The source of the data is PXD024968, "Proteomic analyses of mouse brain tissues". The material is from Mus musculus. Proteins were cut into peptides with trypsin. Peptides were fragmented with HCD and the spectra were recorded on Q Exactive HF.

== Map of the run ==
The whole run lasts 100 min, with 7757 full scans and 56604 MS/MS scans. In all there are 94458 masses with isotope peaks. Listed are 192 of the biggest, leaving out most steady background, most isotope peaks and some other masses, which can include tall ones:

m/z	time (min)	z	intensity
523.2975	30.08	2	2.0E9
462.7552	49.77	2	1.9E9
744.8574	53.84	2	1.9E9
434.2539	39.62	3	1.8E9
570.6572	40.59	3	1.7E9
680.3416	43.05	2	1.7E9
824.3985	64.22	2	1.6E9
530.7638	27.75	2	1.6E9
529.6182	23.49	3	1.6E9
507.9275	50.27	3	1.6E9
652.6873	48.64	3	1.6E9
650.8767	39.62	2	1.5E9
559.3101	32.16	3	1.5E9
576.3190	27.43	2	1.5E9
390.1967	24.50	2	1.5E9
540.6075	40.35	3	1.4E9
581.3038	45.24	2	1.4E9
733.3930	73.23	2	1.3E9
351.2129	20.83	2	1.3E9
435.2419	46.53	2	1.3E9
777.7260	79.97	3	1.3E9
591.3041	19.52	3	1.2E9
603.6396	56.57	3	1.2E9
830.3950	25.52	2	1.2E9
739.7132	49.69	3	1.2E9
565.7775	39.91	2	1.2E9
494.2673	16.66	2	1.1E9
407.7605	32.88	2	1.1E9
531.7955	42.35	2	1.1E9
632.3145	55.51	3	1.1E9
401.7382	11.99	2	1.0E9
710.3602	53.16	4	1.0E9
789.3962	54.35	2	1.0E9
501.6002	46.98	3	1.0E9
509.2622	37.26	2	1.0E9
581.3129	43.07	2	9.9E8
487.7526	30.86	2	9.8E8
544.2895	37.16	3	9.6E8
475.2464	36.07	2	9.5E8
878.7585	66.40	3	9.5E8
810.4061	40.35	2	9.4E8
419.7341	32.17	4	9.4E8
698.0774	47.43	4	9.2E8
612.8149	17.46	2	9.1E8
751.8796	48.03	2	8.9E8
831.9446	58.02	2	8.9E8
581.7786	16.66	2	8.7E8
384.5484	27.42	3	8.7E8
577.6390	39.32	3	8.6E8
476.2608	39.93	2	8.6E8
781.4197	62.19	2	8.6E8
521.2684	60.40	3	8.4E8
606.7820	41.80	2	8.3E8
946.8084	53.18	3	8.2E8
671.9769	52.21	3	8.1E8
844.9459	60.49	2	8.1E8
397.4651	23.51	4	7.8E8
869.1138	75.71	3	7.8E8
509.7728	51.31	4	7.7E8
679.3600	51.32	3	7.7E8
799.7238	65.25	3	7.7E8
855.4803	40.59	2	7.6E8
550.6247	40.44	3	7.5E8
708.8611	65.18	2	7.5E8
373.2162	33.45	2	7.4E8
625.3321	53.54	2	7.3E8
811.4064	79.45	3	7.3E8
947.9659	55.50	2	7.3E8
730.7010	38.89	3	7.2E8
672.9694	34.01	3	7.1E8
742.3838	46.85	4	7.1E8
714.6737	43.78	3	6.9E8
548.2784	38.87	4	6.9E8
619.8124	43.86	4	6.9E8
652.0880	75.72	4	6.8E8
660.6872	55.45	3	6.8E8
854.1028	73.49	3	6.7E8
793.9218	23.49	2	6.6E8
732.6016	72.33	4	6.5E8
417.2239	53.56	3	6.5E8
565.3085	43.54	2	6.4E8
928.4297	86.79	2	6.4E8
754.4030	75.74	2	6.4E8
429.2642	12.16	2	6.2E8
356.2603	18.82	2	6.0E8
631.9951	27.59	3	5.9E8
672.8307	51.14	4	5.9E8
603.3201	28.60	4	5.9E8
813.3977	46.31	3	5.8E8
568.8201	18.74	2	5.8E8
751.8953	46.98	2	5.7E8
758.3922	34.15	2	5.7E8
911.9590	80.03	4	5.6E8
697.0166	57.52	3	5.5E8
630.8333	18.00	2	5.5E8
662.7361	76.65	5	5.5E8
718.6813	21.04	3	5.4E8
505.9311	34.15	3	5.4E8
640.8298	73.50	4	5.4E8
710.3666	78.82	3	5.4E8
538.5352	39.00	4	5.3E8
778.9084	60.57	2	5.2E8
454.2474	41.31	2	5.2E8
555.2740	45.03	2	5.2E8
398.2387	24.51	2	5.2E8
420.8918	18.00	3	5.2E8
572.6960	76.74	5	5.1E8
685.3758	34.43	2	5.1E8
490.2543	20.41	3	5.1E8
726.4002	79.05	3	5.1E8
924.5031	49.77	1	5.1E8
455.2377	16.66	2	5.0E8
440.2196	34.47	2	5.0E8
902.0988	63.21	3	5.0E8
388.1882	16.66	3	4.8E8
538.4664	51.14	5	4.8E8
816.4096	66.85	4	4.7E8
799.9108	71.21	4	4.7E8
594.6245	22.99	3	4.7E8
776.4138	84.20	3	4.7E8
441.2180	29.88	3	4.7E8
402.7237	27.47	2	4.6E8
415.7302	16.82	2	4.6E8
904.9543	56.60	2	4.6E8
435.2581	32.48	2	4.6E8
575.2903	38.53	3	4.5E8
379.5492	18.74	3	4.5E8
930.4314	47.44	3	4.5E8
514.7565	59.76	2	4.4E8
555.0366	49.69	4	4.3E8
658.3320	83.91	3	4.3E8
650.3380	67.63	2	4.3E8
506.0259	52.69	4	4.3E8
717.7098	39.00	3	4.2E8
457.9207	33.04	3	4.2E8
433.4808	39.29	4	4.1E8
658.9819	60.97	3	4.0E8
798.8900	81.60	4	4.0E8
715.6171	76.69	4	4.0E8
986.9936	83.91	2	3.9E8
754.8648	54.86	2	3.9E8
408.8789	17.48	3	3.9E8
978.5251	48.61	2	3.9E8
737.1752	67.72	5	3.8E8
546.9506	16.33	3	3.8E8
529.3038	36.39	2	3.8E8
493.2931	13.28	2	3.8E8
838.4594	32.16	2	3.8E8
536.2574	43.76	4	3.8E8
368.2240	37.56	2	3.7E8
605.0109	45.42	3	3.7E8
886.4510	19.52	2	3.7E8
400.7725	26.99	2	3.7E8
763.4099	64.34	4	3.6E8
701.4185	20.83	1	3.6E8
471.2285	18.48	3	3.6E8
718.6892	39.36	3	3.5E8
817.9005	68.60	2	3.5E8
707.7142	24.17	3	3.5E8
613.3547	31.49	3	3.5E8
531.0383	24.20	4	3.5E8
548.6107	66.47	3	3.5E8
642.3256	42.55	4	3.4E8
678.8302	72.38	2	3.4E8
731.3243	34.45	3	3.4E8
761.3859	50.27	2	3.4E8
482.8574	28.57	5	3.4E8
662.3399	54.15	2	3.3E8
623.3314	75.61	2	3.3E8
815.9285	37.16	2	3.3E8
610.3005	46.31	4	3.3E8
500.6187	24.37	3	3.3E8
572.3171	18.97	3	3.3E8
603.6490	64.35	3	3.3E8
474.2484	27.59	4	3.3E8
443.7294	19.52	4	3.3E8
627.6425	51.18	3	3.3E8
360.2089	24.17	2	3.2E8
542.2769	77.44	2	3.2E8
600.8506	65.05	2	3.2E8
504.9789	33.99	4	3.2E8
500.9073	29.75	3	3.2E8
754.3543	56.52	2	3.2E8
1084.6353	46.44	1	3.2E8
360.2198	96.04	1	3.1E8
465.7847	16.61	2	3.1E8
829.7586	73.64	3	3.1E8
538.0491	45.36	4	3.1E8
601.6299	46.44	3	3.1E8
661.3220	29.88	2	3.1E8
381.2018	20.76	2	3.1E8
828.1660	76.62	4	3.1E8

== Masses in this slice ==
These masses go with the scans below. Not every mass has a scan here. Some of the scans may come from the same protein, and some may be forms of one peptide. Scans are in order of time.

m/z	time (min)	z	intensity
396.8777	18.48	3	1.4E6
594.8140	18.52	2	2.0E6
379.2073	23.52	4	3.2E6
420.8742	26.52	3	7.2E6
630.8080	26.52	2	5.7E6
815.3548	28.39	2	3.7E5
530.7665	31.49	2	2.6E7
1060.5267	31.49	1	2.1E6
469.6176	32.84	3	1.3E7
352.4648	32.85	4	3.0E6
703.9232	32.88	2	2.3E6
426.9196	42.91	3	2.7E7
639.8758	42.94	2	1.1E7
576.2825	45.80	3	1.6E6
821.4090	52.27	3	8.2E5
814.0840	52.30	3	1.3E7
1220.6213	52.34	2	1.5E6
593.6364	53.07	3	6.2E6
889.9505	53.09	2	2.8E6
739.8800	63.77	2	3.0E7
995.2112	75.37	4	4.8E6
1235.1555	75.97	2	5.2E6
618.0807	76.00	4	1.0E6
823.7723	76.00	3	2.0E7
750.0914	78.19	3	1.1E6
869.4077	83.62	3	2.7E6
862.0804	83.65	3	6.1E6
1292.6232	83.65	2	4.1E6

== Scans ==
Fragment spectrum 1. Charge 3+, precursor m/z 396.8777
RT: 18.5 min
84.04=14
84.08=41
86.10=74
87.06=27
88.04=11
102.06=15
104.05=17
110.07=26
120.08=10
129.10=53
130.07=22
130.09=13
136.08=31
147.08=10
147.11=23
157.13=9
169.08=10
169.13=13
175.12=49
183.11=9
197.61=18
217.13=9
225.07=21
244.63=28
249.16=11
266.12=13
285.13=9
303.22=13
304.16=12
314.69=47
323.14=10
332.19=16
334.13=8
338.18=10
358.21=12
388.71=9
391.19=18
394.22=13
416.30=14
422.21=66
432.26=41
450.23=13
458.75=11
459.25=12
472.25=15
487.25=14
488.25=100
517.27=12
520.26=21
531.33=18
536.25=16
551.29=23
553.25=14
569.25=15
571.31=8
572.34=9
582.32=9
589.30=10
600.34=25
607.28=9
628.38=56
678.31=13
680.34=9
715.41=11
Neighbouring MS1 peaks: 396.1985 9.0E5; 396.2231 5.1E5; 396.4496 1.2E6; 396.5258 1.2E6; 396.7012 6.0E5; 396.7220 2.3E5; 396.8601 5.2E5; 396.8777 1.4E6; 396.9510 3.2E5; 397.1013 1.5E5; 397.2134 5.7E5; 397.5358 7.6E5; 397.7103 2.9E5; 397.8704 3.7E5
Rank 1: KDGVSITPSER (secure, 99%)
Peak assignments: y4 (488.25), imm(L/I) (86.10), y1 (175.12), imm(K-NH3) (84.08), y4++ (244.63), b6 (600.34), y3 (391.19), imm(E) (102.06), b5 (487.25), imm(E-H2O) (84.04), y2 (304.16), imm(D) (88.04), y5 (589.30), b6-H2O (582.32), a6 (572.34)

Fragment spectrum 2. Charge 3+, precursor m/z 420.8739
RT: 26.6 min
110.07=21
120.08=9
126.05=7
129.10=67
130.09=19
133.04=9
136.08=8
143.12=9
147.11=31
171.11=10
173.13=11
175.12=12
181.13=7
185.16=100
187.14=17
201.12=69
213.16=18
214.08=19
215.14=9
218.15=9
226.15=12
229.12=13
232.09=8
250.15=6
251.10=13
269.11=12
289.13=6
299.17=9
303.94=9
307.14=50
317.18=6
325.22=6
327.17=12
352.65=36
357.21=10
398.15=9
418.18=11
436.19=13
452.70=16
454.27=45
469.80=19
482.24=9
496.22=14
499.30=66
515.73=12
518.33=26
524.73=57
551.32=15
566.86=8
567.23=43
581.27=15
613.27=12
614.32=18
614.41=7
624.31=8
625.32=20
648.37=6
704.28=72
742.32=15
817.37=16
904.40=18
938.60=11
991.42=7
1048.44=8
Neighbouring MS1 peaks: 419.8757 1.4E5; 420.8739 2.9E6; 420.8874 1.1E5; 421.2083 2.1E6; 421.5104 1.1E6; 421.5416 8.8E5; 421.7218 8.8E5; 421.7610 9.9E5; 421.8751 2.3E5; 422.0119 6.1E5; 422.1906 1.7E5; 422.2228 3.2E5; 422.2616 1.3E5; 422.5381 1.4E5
Rank 1: VLGSSIHMEC(cam)K (secure, 99%)
Peak assignments: a2 (185.16), y5 (704.28), internal-SI (201.12), y1-H2O (129.10), y9++ (524.73), y2 (307.14), y4 (567.23), y5++ (352.65), y1 (147.11), imm(H) (110.07), internal-GSS-H2O (214.08), y1-NH3 (130.09), y7 (904.40), b2 (213.16), y6 (817.37), y7++ (452.70), y10++ (581.27), y8++ (496.22), y3 (436.19), internal-HM (269.11), y9-H2O++ (515.73), internal-SI-CO (173.13), y3-H2O (418.18), b4 (357.21), internal-LG (171.11), internal-LG-CO (143.12), internal-HME (398.15), imm(C(cam)) (133.04), internal-GSS (232.09), y9 (1048.44), y8 (991.42), y2-H2O (289.13)

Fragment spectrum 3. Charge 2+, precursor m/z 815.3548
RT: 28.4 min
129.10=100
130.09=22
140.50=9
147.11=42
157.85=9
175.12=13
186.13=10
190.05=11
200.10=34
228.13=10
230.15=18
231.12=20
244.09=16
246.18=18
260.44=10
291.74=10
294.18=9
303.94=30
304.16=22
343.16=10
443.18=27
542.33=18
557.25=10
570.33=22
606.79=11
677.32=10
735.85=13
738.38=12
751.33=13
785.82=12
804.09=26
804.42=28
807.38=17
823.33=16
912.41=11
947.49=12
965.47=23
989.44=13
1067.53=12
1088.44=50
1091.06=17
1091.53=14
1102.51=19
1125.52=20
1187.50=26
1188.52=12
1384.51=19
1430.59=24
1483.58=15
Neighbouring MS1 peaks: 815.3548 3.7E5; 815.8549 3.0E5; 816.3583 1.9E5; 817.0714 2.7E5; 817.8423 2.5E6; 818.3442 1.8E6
Rank 1: AQNEVGSDAC(cam)VC(cam)AVK, carrying a sodium ion in place of a proton (+21.982 Da) at an undetermined site (uncertain, 40%)
Peak assignments: y1-H2O (129.10), y10 (1088.44), y1 (147.11), b2 (200.10), b4 (443.18), y11 (1187.50), y13 (1430.59), y1-NH3 (130.09), b13 (1384.51), y2 (246.18), y7 (807.38), b8 (823.33), b14 (1483.58)

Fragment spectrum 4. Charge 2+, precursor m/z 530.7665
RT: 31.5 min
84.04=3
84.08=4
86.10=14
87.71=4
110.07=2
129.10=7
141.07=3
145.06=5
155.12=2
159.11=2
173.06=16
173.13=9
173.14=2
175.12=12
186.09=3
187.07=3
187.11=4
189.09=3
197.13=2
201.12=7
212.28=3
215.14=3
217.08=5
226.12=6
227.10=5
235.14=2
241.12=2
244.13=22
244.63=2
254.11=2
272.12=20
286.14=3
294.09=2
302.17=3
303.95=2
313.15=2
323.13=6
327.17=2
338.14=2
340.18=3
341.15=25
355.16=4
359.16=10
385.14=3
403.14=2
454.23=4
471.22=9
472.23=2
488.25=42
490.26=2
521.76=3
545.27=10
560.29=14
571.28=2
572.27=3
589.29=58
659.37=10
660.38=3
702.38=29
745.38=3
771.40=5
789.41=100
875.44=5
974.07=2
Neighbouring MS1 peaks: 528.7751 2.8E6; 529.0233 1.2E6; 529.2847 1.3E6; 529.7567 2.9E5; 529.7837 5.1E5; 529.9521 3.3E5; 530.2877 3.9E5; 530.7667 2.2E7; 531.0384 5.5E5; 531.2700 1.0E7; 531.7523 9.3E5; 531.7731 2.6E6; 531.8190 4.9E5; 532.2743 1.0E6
Relative to scan 1, the neutral mass is about 128.09 Da lighter. Recurring here: that scan's y1, y4 and y5. Moved by the same mass: that scan's b5 to 359.16 (b4 here).
Rank 1: DGVSITPSER (secure, 99%)
Peak assignments: y7 (789.41), y5 (589.29), y4 (488.25), y6 (702.38), b4-H2O (341.15), a3 (244.13), b3 (272.12), b2 (173.06), imm(L/I) (86.10), y1 (175.12), b4 (359.16), internal-SI-CO (173.13), y4-NH3 (471.22), internal-SI (201.12), internal-SE (217.08), y7-H2O (771.40), a2 (145.06), internal-VS (187.11), b5-H2O (454.23), imm(E-H2O) (84.04), internal-IT (215.14), y5-NH3 (572.27), y5-H2O++ (286.14), internal-SE-CO (189.09), internal-SIT (302.17), parent-H2O++ (521.76), internal-IT-H2O (197.13), b3-H2O (254.11), internal-VS-CO (159.11)

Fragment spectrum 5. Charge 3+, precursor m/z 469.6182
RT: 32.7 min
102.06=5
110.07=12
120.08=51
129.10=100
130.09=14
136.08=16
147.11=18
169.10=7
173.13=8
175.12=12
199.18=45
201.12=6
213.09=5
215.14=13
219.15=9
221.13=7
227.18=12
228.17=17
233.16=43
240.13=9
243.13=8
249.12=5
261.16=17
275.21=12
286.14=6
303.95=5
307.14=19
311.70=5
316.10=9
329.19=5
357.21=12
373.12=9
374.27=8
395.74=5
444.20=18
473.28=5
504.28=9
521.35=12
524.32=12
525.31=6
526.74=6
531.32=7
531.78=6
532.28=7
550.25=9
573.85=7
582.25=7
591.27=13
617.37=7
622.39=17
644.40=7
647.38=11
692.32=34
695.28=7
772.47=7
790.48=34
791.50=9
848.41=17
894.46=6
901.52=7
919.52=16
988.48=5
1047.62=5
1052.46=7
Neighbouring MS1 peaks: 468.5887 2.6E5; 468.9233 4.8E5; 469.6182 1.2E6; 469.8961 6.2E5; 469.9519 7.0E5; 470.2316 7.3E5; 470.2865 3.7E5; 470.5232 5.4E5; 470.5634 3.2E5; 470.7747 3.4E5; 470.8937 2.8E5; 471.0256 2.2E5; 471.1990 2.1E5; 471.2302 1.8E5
Rank 1: LFVKEPATFVKK (secure, 99%)
Peak assignments: y1-H2O (129.10), imm(F) (120.08), a2 (233.16), y7 (790.48), y1 (147.11), y5 (622.39), b2 (261.16), y8 (919.52), y1-NH3 (130.09), y2 (275.21), y9++ (524.32), internal-VKE (357.21), y4 (521.35), y11++ (647.38), internal-FVKE (504.28), y3 (374.27), y7-H2O (772.47), b5 (617.37), y10++ (573.85), y8-H2O (901.52), imm(E) (102.06), y5++ (311.70), y9 (1047.62), y7++ (395.74)
Likely co-fragmented peptide: ILEGM(ox)GVTFHC(cam)K (3+), giving b2 (227.18), y2 (307.14), y3 (444.20), y4 (591.27), y5 (692.32), y7 (848.41), y9 (1052.46)

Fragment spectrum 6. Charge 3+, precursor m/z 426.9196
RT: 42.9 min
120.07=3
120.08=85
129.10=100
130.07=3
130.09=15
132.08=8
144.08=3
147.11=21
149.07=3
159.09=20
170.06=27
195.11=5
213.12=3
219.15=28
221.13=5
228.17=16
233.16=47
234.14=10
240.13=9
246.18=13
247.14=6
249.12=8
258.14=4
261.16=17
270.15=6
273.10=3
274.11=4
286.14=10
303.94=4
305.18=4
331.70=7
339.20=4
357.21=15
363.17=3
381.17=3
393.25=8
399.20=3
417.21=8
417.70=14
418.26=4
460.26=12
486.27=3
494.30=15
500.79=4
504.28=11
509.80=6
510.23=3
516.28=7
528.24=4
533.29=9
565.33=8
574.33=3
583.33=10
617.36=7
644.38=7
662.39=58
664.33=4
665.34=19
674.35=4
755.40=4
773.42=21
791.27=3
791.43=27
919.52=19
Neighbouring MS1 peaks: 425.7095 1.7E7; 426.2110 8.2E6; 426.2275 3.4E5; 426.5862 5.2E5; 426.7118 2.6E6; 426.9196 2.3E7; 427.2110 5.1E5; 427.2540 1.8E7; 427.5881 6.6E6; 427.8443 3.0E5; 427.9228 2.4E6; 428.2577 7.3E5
Against scan 5, this peptide measures about 128.10 Da lighter. The peaks in common include scan 5's b2, b5 and y1. Moved by the same mass, divided by the ion's charge: scan 5's y3 to 246.18 (y2 here), y4 to 393.25 (y3 here), y5 to 494.30 (y4 here), y7 to 662.39 (y6 here), y7++ to 331.70 (y6++ here).
Rank 1: LFVKEPATFVK (secure, 99%)
Peak assignments: y1-H2O (129.10), imm(F) (120.08), y6 (662.39), a2 (233.16), internal-FV-CO (219.15), y7 (791.43), y1 (147.11), y7-H2O (773.42), y8 (919.52), b2 (261.16), y2-H2O (228.17), y4 (494.30), y1-NH3 (130.09), internal-VKE (357.21), y2 (246.18), y8++ (460.26), internal-FVKE (504.28), y10++ (583.33), internal-KE-H2O (240.13), y3 (393.25), y5 (565.33), internal-PATF (417.21), internal-TF (249.12), y6++ (331.70), internal-PATFV (516.28), y6-H2O (644.38), b5 (617.36), internal-FV (247.14), y9++ (509.80), internal-PAT (270.15), internal-TF-CO (221.13), internal-VKE-H2O (339.20), internal-KE (258.14), y9-H2O++ (500.79), y10-H2O++ (574.33)
Likely co-fragmented peptide: WMDLASK (2+), giving y2 (234.14), y3 (305.18), y4 (418.26), y5 (533.29), y6 (664.33)

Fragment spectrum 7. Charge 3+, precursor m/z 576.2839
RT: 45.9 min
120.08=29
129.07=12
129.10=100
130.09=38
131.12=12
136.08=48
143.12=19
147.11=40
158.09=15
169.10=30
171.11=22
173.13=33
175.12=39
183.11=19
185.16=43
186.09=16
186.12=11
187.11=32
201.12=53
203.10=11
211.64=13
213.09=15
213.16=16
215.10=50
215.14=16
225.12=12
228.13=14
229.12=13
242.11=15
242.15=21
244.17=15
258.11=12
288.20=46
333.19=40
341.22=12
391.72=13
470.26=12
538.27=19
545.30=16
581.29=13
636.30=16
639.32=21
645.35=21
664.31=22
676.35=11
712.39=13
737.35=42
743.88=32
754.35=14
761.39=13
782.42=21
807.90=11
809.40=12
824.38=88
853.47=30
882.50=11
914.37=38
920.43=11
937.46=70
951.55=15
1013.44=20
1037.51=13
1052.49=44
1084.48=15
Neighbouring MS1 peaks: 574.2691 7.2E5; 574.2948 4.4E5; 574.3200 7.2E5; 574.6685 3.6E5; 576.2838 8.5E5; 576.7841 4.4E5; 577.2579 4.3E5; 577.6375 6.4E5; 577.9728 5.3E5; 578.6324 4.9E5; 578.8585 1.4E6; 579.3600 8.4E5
Rank 1: VSNVAGDNAC(cam)SGILTVK, carrying a sodium ion in place of a proton (+21.982 Da) at an undetermined site (uncertain, 40%)
Peak assignments: y1-H2O (129.10), y1 (147.11), y1-NH3 (130.09), b2 (187.11), b2-H2O (169.10), y13++ (664.31)

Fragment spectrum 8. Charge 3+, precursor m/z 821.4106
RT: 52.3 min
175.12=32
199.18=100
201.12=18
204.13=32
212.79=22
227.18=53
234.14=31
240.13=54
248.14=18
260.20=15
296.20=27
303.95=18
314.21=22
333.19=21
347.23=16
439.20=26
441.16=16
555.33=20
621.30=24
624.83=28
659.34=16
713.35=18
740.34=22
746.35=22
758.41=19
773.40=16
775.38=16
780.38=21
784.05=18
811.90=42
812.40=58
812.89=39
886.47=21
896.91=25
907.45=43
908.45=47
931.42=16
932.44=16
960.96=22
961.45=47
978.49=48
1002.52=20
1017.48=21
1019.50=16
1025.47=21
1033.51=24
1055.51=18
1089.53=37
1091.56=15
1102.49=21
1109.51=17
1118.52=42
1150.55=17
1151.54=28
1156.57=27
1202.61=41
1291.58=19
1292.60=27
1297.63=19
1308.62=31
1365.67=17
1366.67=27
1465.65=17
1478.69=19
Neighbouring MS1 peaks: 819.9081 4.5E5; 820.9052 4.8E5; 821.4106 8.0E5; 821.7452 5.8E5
Rank 1: ILSVEKEDAGTYTFQVQNNVGK with a sodium ion in place of a proton (+21.982 Da); the site is not settled (uncertain, 40%)
Peak assignments: a2 (199.18), y15-H2O++ (812.40), b2 (227.18), y20++ (1118.52), y15-NH3++ (812.89), y2 (204.13), b3-H2O (296.20), y16++ (896.91), y17++ (960.96), b3 (314.21), y18++ (1025.47), b14-NH3++ (780.38), y8 (886.47), y7 (758.41), y11 (1297.63), y20-H2O++ (1109.51), y6 (659.34)

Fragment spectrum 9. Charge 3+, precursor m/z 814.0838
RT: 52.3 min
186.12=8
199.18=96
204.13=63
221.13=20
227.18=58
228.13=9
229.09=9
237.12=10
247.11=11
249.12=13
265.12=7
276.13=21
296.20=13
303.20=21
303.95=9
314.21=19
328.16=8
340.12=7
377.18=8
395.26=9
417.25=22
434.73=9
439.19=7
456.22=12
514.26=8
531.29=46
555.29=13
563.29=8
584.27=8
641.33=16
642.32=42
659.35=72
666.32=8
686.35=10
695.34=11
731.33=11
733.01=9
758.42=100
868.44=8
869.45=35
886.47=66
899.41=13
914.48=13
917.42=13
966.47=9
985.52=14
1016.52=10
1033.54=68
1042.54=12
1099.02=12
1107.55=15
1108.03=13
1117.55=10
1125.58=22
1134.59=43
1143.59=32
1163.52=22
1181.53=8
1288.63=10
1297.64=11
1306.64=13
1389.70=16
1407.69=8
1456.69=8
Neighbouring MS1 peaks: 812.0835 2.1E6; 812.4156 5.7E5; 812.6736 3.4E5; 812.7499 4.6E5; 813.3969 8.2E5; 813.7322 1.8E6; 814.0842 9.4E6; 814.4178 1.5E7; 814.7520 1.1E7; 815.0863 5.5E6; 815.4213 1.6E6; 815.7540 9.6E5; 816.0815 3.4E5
Rank 1: ILSVEKEDAGTYTFQVQNNVGK (secure, 99%)
Peak assignments: y7 (758.42), a2 (199.18), y6 (659.35), y9 (1033.54), y8 (886.47), y2 (204.13), b2 (227.18), y5 (531.29), y10 (1134.59), y6-NH3 (642.32), y8-NH3 (869.45), b11 (1143.59), y4 (417.25), b11-H2O (1125.58), internal-FQ (276.13), y3 (303.20), internal-TF-CO (221.13), b3 (314.21), b9 (985.52), b8 (914.48), b3-H2O (296.20), internal-TF (249.12), internal-VQNN (456.22), y20-NH3++ (1099.02), b10 (1042.54), y11 (1297.64), internal-TY-H2O (247.11), b12-H2O (1288.63), y9-NH3 (1016.52), internal-TY-CO (237.12), internal-QV (228.13), internal-NN (229.09), b4-H2O (395.26), b13 (1407.69), internal-TFQ (377.18), y5-NH3 (514.26), internal-NNV (328.16), y2-H2O (186.12), b11-H2O++ (563.29), internal-TY (265.12)

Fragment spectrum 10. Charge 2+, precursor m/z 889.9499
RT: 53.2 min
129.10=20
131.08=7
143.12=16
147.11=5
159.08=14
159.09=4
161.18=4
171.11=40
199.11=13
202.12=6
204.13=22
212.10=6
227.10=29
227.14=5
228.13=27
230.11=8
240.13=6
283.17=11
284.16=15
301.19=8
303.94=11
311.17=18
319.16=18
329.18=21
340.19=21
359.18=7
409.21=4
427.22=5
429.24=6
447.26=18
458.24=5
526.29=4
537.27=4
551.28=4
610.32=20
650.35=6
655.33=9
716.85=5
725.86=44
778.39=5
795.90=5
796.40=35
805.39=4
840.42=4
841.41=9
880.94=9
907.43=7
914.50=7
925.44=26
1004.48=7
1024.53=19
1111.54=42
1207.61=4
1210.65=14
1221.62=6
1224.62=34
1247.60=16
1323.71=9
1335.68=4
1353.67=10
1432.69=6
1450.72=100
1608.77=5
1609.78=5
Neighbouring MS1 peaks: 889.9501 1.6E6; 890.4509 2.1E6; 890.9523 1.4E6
Rank 1: VAGTPELSVEWYKDGK (secure, 99%)
Peak assignments: y12 (1450.72), y12++ (725.86), y9 (1111.54), b2 (171.11), y6 (796.40), y10 (1224.62), internal-PE (227.10), b3 (228.13), y7 (925.44), y2 (204.13), internal-PEL (340.19), b4 (329.18), y5 (610.32), y1-H2O (129.10), y4 (447.26), y3 (319.16), b4-H2O (311.17), a2 (143.12), internal-GT (159.08), internal-TP (199.11), y11 (1353.67), internal-PELSVE (655.33), parent-H2O++ (880.94), internal-AGT (230.11), a4 (301.19), y7-H2O (907.43), internal-GT-CO (131.08), y4-H2O (429.24), b7-H2O (650.35), internal-AGT-H2O (212.10), y14-H2O++ (795.90), y12-H2O++ (716.85), internal-PELS (427.22), y6-H2O (778.39), y1 (147.11), b6-H2O (537.27), y15++ (840.42), y10-NH3 (1207.61), imm(W) (159.09)

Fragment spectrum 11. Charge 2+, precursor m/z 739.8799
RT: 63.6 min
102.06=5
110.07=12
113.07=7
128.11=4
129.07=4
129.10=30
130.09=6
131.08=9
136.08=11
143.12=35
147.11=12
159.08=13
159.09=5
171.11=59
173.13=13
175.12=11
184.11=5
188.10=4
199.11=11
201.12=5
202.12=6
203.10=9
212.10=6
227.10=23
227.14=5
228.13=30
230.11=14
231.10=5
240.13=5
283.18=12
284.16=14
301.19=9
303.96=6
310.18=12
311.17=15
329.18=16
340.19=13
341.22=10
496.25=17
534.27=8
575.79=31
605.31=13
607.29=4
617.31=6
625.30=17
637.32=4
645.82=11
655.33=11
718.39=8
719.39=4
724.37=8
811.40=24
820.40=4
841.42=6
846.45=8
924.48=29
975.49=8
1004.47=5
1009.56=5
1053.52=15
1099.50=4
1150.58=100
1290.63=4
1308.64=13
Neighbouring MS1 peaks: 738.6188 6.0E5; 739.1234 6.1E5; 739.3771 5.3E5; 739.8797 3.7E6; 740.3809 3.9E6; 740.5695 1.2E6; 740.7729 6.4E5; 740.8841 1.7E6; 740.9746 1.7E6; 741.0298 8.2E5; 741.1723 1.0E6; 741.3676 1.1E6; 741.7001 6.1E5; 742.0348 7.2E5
Against scan 10, the neutral mass is about 300.14 Da lighter. Shared peaks include that scan's b2, b3, b4 and y1. Moved by the same mass: that scan's y5 to 310.18 (y2 here), y6 to 496.25 (y3 here), y7 to 625.30 (y4 here), y9 to 811.40 (y6 here), y10 to 924.48 (y7 here).
Rank 1: VAGTPELSVEWYK (secure, 99%)
Peak assignments: y9 (1150.58), b2 (171.11), a2 (143.12), y9++ (575.79), b3 (228.13), y1-H2O (129.10), y7 (924.48), y6 (811.40), internal-PE (227.10), y4 (625.30), y3 (496.25), b4 (329.18), b4-H2O (311.17), y8 (1053.52), internal-AGT (230.11), internal-LS-CO (173.13), internal-PEL (340.19), internal-GT (159.08), y11 (1308.64), y2 (310.18), y1 (147.11), imm(Y) (136.08), y11-H2O++ (645.82), internal-TP (199.11), internal-PELSVE (655.33), a4 (301.19), internal-GT-CO (131.08), y5 (724.37), internal-AGT-H2O (212.10), y10-H2O++ (617.31), y1-NH3 (130.09), internal-LS (201.12), imm(E) (102.06), imm(W) (159.09), y11-H2O (1290.63), internal-AG (129.07)

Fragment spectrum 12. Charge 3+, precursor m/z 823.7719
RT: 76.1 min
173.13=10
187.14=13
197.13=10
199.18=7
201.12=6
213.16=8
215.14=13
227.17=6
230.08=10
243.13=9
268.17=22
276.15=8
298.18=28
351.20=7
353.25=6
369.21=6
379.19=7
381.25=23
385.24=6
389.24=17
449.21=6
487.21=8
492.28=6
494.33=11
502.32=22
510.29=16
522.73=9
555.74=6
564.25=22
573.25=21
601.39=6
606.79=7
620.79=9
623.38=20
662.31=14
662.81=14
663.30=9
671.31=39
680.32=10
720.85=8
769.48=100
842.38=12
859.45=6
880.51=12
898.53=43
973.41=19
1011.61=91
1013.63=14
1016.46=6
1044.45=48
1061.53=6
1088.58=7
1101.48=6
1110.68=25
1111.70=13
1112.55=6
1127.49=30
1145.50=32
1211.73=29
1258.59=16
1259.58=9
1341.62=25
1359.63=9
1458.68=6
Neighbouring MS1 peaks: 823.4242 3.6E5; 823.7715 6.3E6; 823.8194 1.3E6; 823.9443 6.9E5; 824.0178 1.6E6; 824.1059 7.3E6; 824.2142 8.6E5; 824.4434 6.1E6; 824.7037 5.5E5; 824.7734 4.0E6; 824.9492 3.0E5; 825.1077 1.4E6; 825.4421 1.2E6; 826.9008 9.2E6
Rank 1: NDGGVRENMATLTVLEPAVIIEK (secure, 99%)
Peak assignments: y7 (769.48), y9 (1011.61), b10 (1044.45), y8 (898.53), b13-H2O++ (671.31), b11 (1145.50), b11-H2O (1127.49), y11 (1211.73), y10 (1110.68), b13-H2O (1341.62), internal-PAVI (381.25), b11-H2O++ (564.25), y4 (502.32), internal-PAV (268.17), b11++ (573.25), internal-PAVIIE (623.38), b9 (973.41), y3 (389.24), b12 (1258.59), internal-TL (215.14), internal-TL-CO (187.14), b8 (842.38), y8-H2O (880.51), internal-PAVII (494.33), b2 (230.08), b13++ (680.32), internal-TL-H2O (197.13), internal-TV-CO (173.13), b13 (1359.63), b12-H2O++ (620.79), b10++ (522.73), internal-LE (243.13), b14-H2O++ (720.85), b9++ (487.21), y2 (276.15), internal-VL (213.16), b21-H2O++ (1088.58), internal-II-CO (199.18), internal-TV (201.12), y7++ (385.24), y5 (601.39), a10 (1016.46), b14 (1458.68), internal-II (227.17)

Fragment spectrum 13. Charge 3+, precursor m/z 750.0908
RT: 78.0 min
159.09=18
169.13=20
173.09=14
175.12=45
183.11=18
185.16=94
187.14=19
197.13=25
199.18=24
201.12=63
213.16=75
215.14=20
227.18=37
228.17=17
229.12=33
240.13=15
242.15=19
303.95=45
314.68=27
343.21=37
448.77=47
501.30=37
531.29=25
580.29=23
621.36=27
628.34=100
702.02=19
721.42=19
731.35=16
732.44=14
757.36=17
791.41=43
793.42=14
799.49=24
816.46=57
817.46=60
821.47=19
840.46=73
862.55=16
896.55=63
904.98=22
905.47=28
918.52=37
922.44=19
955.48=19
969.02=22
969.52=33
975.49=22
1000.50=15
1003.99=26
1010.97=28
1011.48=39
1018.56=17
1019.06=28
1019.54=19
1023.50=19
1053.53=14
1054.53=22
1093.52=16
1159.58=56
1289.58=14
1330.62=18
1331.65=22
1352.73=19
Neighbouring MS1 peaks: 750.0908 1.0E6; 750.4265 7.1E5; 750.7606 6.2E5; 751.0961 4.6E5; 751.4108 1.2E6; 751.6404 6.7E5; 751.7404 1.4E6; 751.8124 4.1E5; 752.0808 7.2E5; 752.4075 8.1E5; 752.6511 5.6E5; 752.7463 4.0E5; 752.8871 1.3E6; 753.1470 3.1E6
Rank 1: none found

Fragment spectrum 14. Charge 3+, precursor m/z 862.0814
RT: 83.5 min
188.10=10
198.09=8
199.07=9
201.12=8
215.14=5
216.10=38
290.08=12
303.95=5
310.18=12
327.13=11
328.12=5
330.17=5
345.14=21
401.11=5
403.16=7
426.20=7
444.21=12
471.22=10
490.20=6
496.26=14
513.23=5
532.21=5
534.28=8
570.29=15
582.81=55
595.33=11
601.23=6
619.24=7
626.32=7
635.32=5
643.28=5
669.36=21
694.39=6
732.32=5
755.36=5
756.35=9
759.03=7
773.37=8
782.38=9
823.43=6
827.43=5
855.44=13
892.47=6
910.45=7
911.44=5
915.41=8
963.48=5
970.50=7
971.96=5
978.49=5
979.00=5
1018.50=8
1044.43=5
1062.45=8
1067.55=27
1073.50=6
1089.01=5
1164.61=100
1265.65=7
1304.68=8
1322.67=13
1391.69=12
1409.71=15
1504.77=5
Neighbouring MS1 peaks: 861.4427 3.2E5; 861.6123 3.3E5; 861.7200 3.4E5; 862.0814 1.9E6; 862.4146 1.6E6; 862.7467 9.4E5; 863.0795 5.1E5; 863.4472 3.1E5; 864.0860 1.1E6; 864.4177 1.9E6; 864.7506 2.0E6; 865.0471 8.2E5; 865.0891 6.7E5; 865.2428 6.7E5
Rank 1: NTEVSLEC(cam)ELSGTPPFEVVWYK (secure, 99%)
Peak assignments: y9 (1164.61), y9++ (582.81), b2 (216.10), y8 (1067.55), b3 (345.14), internal-PPFEVV (669.36), y12 (1409.71), internal-PPFEV (570.29), y3 (496.26), y11 (1322.67), internal-EC(cam) (290.08), b4 (444.21), y12-H2O (1391.69), y2 (310.18), b3-H2O (327.13), y4 (595.33), a2 (188.10), internal-PPFE (471.22), b2-NH3 (199.07), y8++ (534.28), b2-H2O (198.09), internal-SL (201.12), b9 (1062.45), y17-H2O++ (1018.50), b7 (773.37), y7 (970.50), b6-H2O (626.32), y10 (1265.65), b4-H2O (426.20), y5 (694.39), y6 (823.43), internal-SLEC(cam) (490.20), b5-H2O (513.23), y13-H2O (1504.77), b7-H2O (755.36), b9-H2O (1044.43), b3-NH3 (328.12), internal-TEV (330.17)

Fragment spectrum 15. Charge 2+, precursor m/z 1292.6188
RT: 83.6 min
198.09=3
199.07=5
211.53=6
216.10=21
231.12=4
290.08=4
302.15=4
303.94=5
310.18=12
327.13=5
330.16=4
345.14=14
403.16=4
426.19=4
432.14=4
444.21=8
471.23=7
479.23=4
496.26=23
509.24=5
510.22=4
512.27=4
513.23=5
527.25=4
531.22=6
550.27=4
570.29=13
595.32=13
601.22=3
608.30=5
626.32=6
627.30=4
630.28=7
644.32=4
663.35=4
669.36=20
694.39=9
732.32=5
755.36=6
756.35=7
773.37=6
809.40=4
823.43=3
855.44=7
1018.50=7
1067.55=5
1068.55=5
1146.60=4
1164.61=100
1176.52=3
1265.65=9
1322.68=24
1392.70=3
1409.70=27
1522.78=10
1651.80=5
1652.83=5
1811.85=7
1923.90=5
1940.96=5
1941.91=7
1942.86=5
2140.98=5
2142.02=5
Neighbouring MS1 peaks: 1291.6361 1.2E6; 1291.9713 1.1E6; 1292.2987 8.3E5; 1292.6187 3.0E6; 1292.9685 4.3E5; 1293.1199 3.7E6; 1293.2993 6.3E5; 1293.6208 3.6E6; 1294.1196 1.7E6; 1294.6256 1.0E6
The same neutral mass as scan 14, in a different charge state and at about the same time. Shared peaks include scan 14's y4, y5, y6, y8, y9, y10, y11 and y12.
Rank 1: NTEVSLEC(cam)ELSGTPPFEVVWYK (secure, 99%)
Peak assignments: y9 (1164.61), y12 (1409.70), y11 (1322.68), y3 (496.26), b2 (216.10), internal-PPFEVV (669.36), b3 (345.14), y4 (595.32), internal-PPFEV (570.29), y2 (310.18), y13 (1522.78), y10 (1265.65), y5 (694.39), b4 (444.21), y15 (1811.85), b7-NH3 (756.35), y17-H2O++ (1018.50), b6-H2O (626.32), b7 (773.37), b7-H2O (755.36), b3-H2O (327.13), b5-H2O (513.23), y16-NH3 (1923.90), b2-NH3 (199.07), y8 M+1 (1068.55), y8 (1067.55), internal-EC(cam) (290.08), internal-LEC(cam) (403.16), y3-NH3 (479.23), internal-TEV (330.16), y9-H2O (1146.60), b6-NH3 (627.30), b4-H2O (426.19), b6 (644.32), y6 (823.43), b2-H2O (198.09)

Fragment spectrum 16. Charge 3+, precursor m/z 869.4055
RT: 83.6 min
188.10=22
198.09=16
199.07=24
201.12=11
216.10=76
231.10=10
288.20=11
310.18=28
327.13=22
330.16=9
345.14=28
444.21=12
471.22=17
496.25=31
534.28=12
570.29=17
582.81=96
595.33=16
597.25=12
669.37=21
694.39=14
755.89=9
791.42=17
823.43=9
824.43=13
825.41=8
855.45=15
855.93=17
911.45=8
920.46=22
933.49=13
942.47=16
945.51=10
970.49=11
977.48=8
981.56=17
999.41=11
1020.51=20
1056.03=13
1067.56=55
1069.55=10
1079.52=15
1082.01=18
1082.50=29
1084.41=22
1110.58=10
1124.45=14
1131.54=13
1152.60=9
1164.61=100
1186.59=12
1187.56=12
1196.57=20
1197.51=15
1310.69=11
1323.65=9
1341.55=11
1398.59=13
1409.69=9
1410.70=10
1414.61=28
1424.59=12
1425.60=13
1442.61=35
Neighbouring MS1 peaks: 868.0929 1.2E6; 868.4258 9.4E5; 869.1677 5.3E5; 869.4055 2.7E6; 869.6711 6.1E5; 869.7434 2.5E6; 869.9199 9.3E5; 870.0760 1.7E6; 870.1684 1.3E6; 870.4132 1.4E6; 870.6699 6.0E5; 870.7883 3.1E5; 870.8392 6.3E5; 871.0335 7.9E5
Against scan 15, the neutral mass is about 21.97 Da heavier. Recurring here: scan 15's y2, y3, y4, y5, y6, y8, y9 and y12.
Rank 1: NTEVSLEC(cam)ELSGTPPFEVVWYK + a sodium ion in place of a proton (+21.982 Da) (site open) (probable, 90%)
Peak assignments: y9 (1164.61), y9++ (582.81), b2 (216.10), y8 (1067.56), b13 (1442.61), y3 (496.25), b3 (345.14), y2 (310.18), a13 (1414.61), b2-NH3 (199.07), b9 (1084.41), a2 (188.10), b3-H2O (327.13), y18++ (1082.01), internal-PPFEV (570.29), internal-PPFE (471.22), b2-H2O (198.09), y4 (595.33), b10 (1197.51), y5 (694.39), y19++ (1131.54), b13-NH3 (1425.60), b4 (444.21), b13-H2O (1424.59), y8++ (534.28), y20-NH3++ (1187.56), y7 (970.49), internal-SL (201.12), b12 (1341.55), internal-TE (231.10), y6 (823.43), internal-TEV (330.16), y12 (1409.69)

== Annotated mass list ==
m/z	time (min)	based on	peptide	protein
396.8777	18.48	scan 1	KDGVSITPSER	Ttn
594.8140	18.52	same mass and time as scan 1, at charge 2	KDGVSITPSER	Ttn
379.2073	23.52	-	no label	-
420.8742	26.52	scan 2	VLGSSIHMEC(cam)K	Ttn
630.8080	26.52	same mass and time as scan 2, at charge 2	VLGSSIHMEC(cam)K	Ttn
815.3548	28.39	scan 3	AQNEVGSDAC(cam)VC(cam)AVK with a sodium ion in place of a proton (+21.982 Da); the site is not settled (only a guess)	Ttn, if the peptide is right
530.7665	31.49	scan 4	DGVSITPSER	Ttn
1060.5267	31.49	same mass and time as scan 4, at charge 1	DGVSITPSER	Ttn
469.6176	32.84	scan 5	LFVKEPATFVKK	Ttn
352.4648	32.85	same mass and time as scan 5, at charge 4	LFVKEPATFVKK	Ttn
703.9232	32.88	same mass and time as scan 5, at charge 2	LFVKEPATFVKK	Ttn
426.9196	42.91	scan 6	LFVKEPATFVK	Ttn
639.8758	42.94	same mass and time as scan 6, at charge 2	LFVKEPATFVK	Ttn
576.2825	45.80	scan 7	VSNVAGDNAC(cam)SGILTVK + a sodium ion in place of a proton (+21.982 Da) (site open) (only a guess)	Ttn, if the peptide is right
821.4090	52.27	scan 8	ILSVEKEDAGTYTFQVQNNVGK + a sodium ion in place of a proton (+21.982 Da) (site open) (only a guess)	Ttn, if the peptide is right
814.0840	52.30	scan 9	ILSVEKEDAGTYTFQVQNNVGK	Ttn
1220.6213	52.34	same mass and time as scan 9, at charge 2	ILSVEKEDAGTYTFQVQNNVGK	Ttn
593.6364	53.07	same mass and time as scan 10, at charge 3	VAGTPELSVEWYKDGK	Ttn
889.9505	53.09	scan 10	VAGTPELSVEWYKDGK	Ttn
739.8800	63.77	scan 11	VAGTPELSVEWYK	Ttn
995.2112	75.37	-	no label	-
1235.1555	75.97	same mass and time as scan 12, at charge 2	NDGGVRENMATLTVLEPAVIIEK	Ttn
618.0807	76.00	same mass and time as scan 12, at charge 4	NDGGVRENMATLTVLEPAVIIEK	Ttn
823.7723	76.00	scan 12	NDGGVRENMATLTVLEPAVIIEK	Ttn
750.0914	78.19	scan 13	no label	-
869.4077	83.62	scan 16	NTEVSLEC(cam)ELSGTPPFEVVWYK with a sodium ion in place of a proton (+21.982 Da) (unlocalised)	Ttn
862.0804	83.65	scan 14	NTEVSLEC(cam)ELSGTPPFEVVWYK	Ttn
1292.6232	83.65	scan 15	NTEVSLEC(cam)ELSGTPPFEVVWYK	Ttn

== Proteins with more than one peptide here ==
- Scans 1, 2, 4, 5, 6, 9, 10, 11, 12, 14, 15 and 16: 10 peptides of Titin (Ttn, A2ASS6). These scans cover residues 6137-6147, 6419-6440, 6575-6597, 6615-6630, 6651-6672, 6868-6879 and 6909-6919 of its 35213 residues. Scans 3, 7 and 8 may belong here too.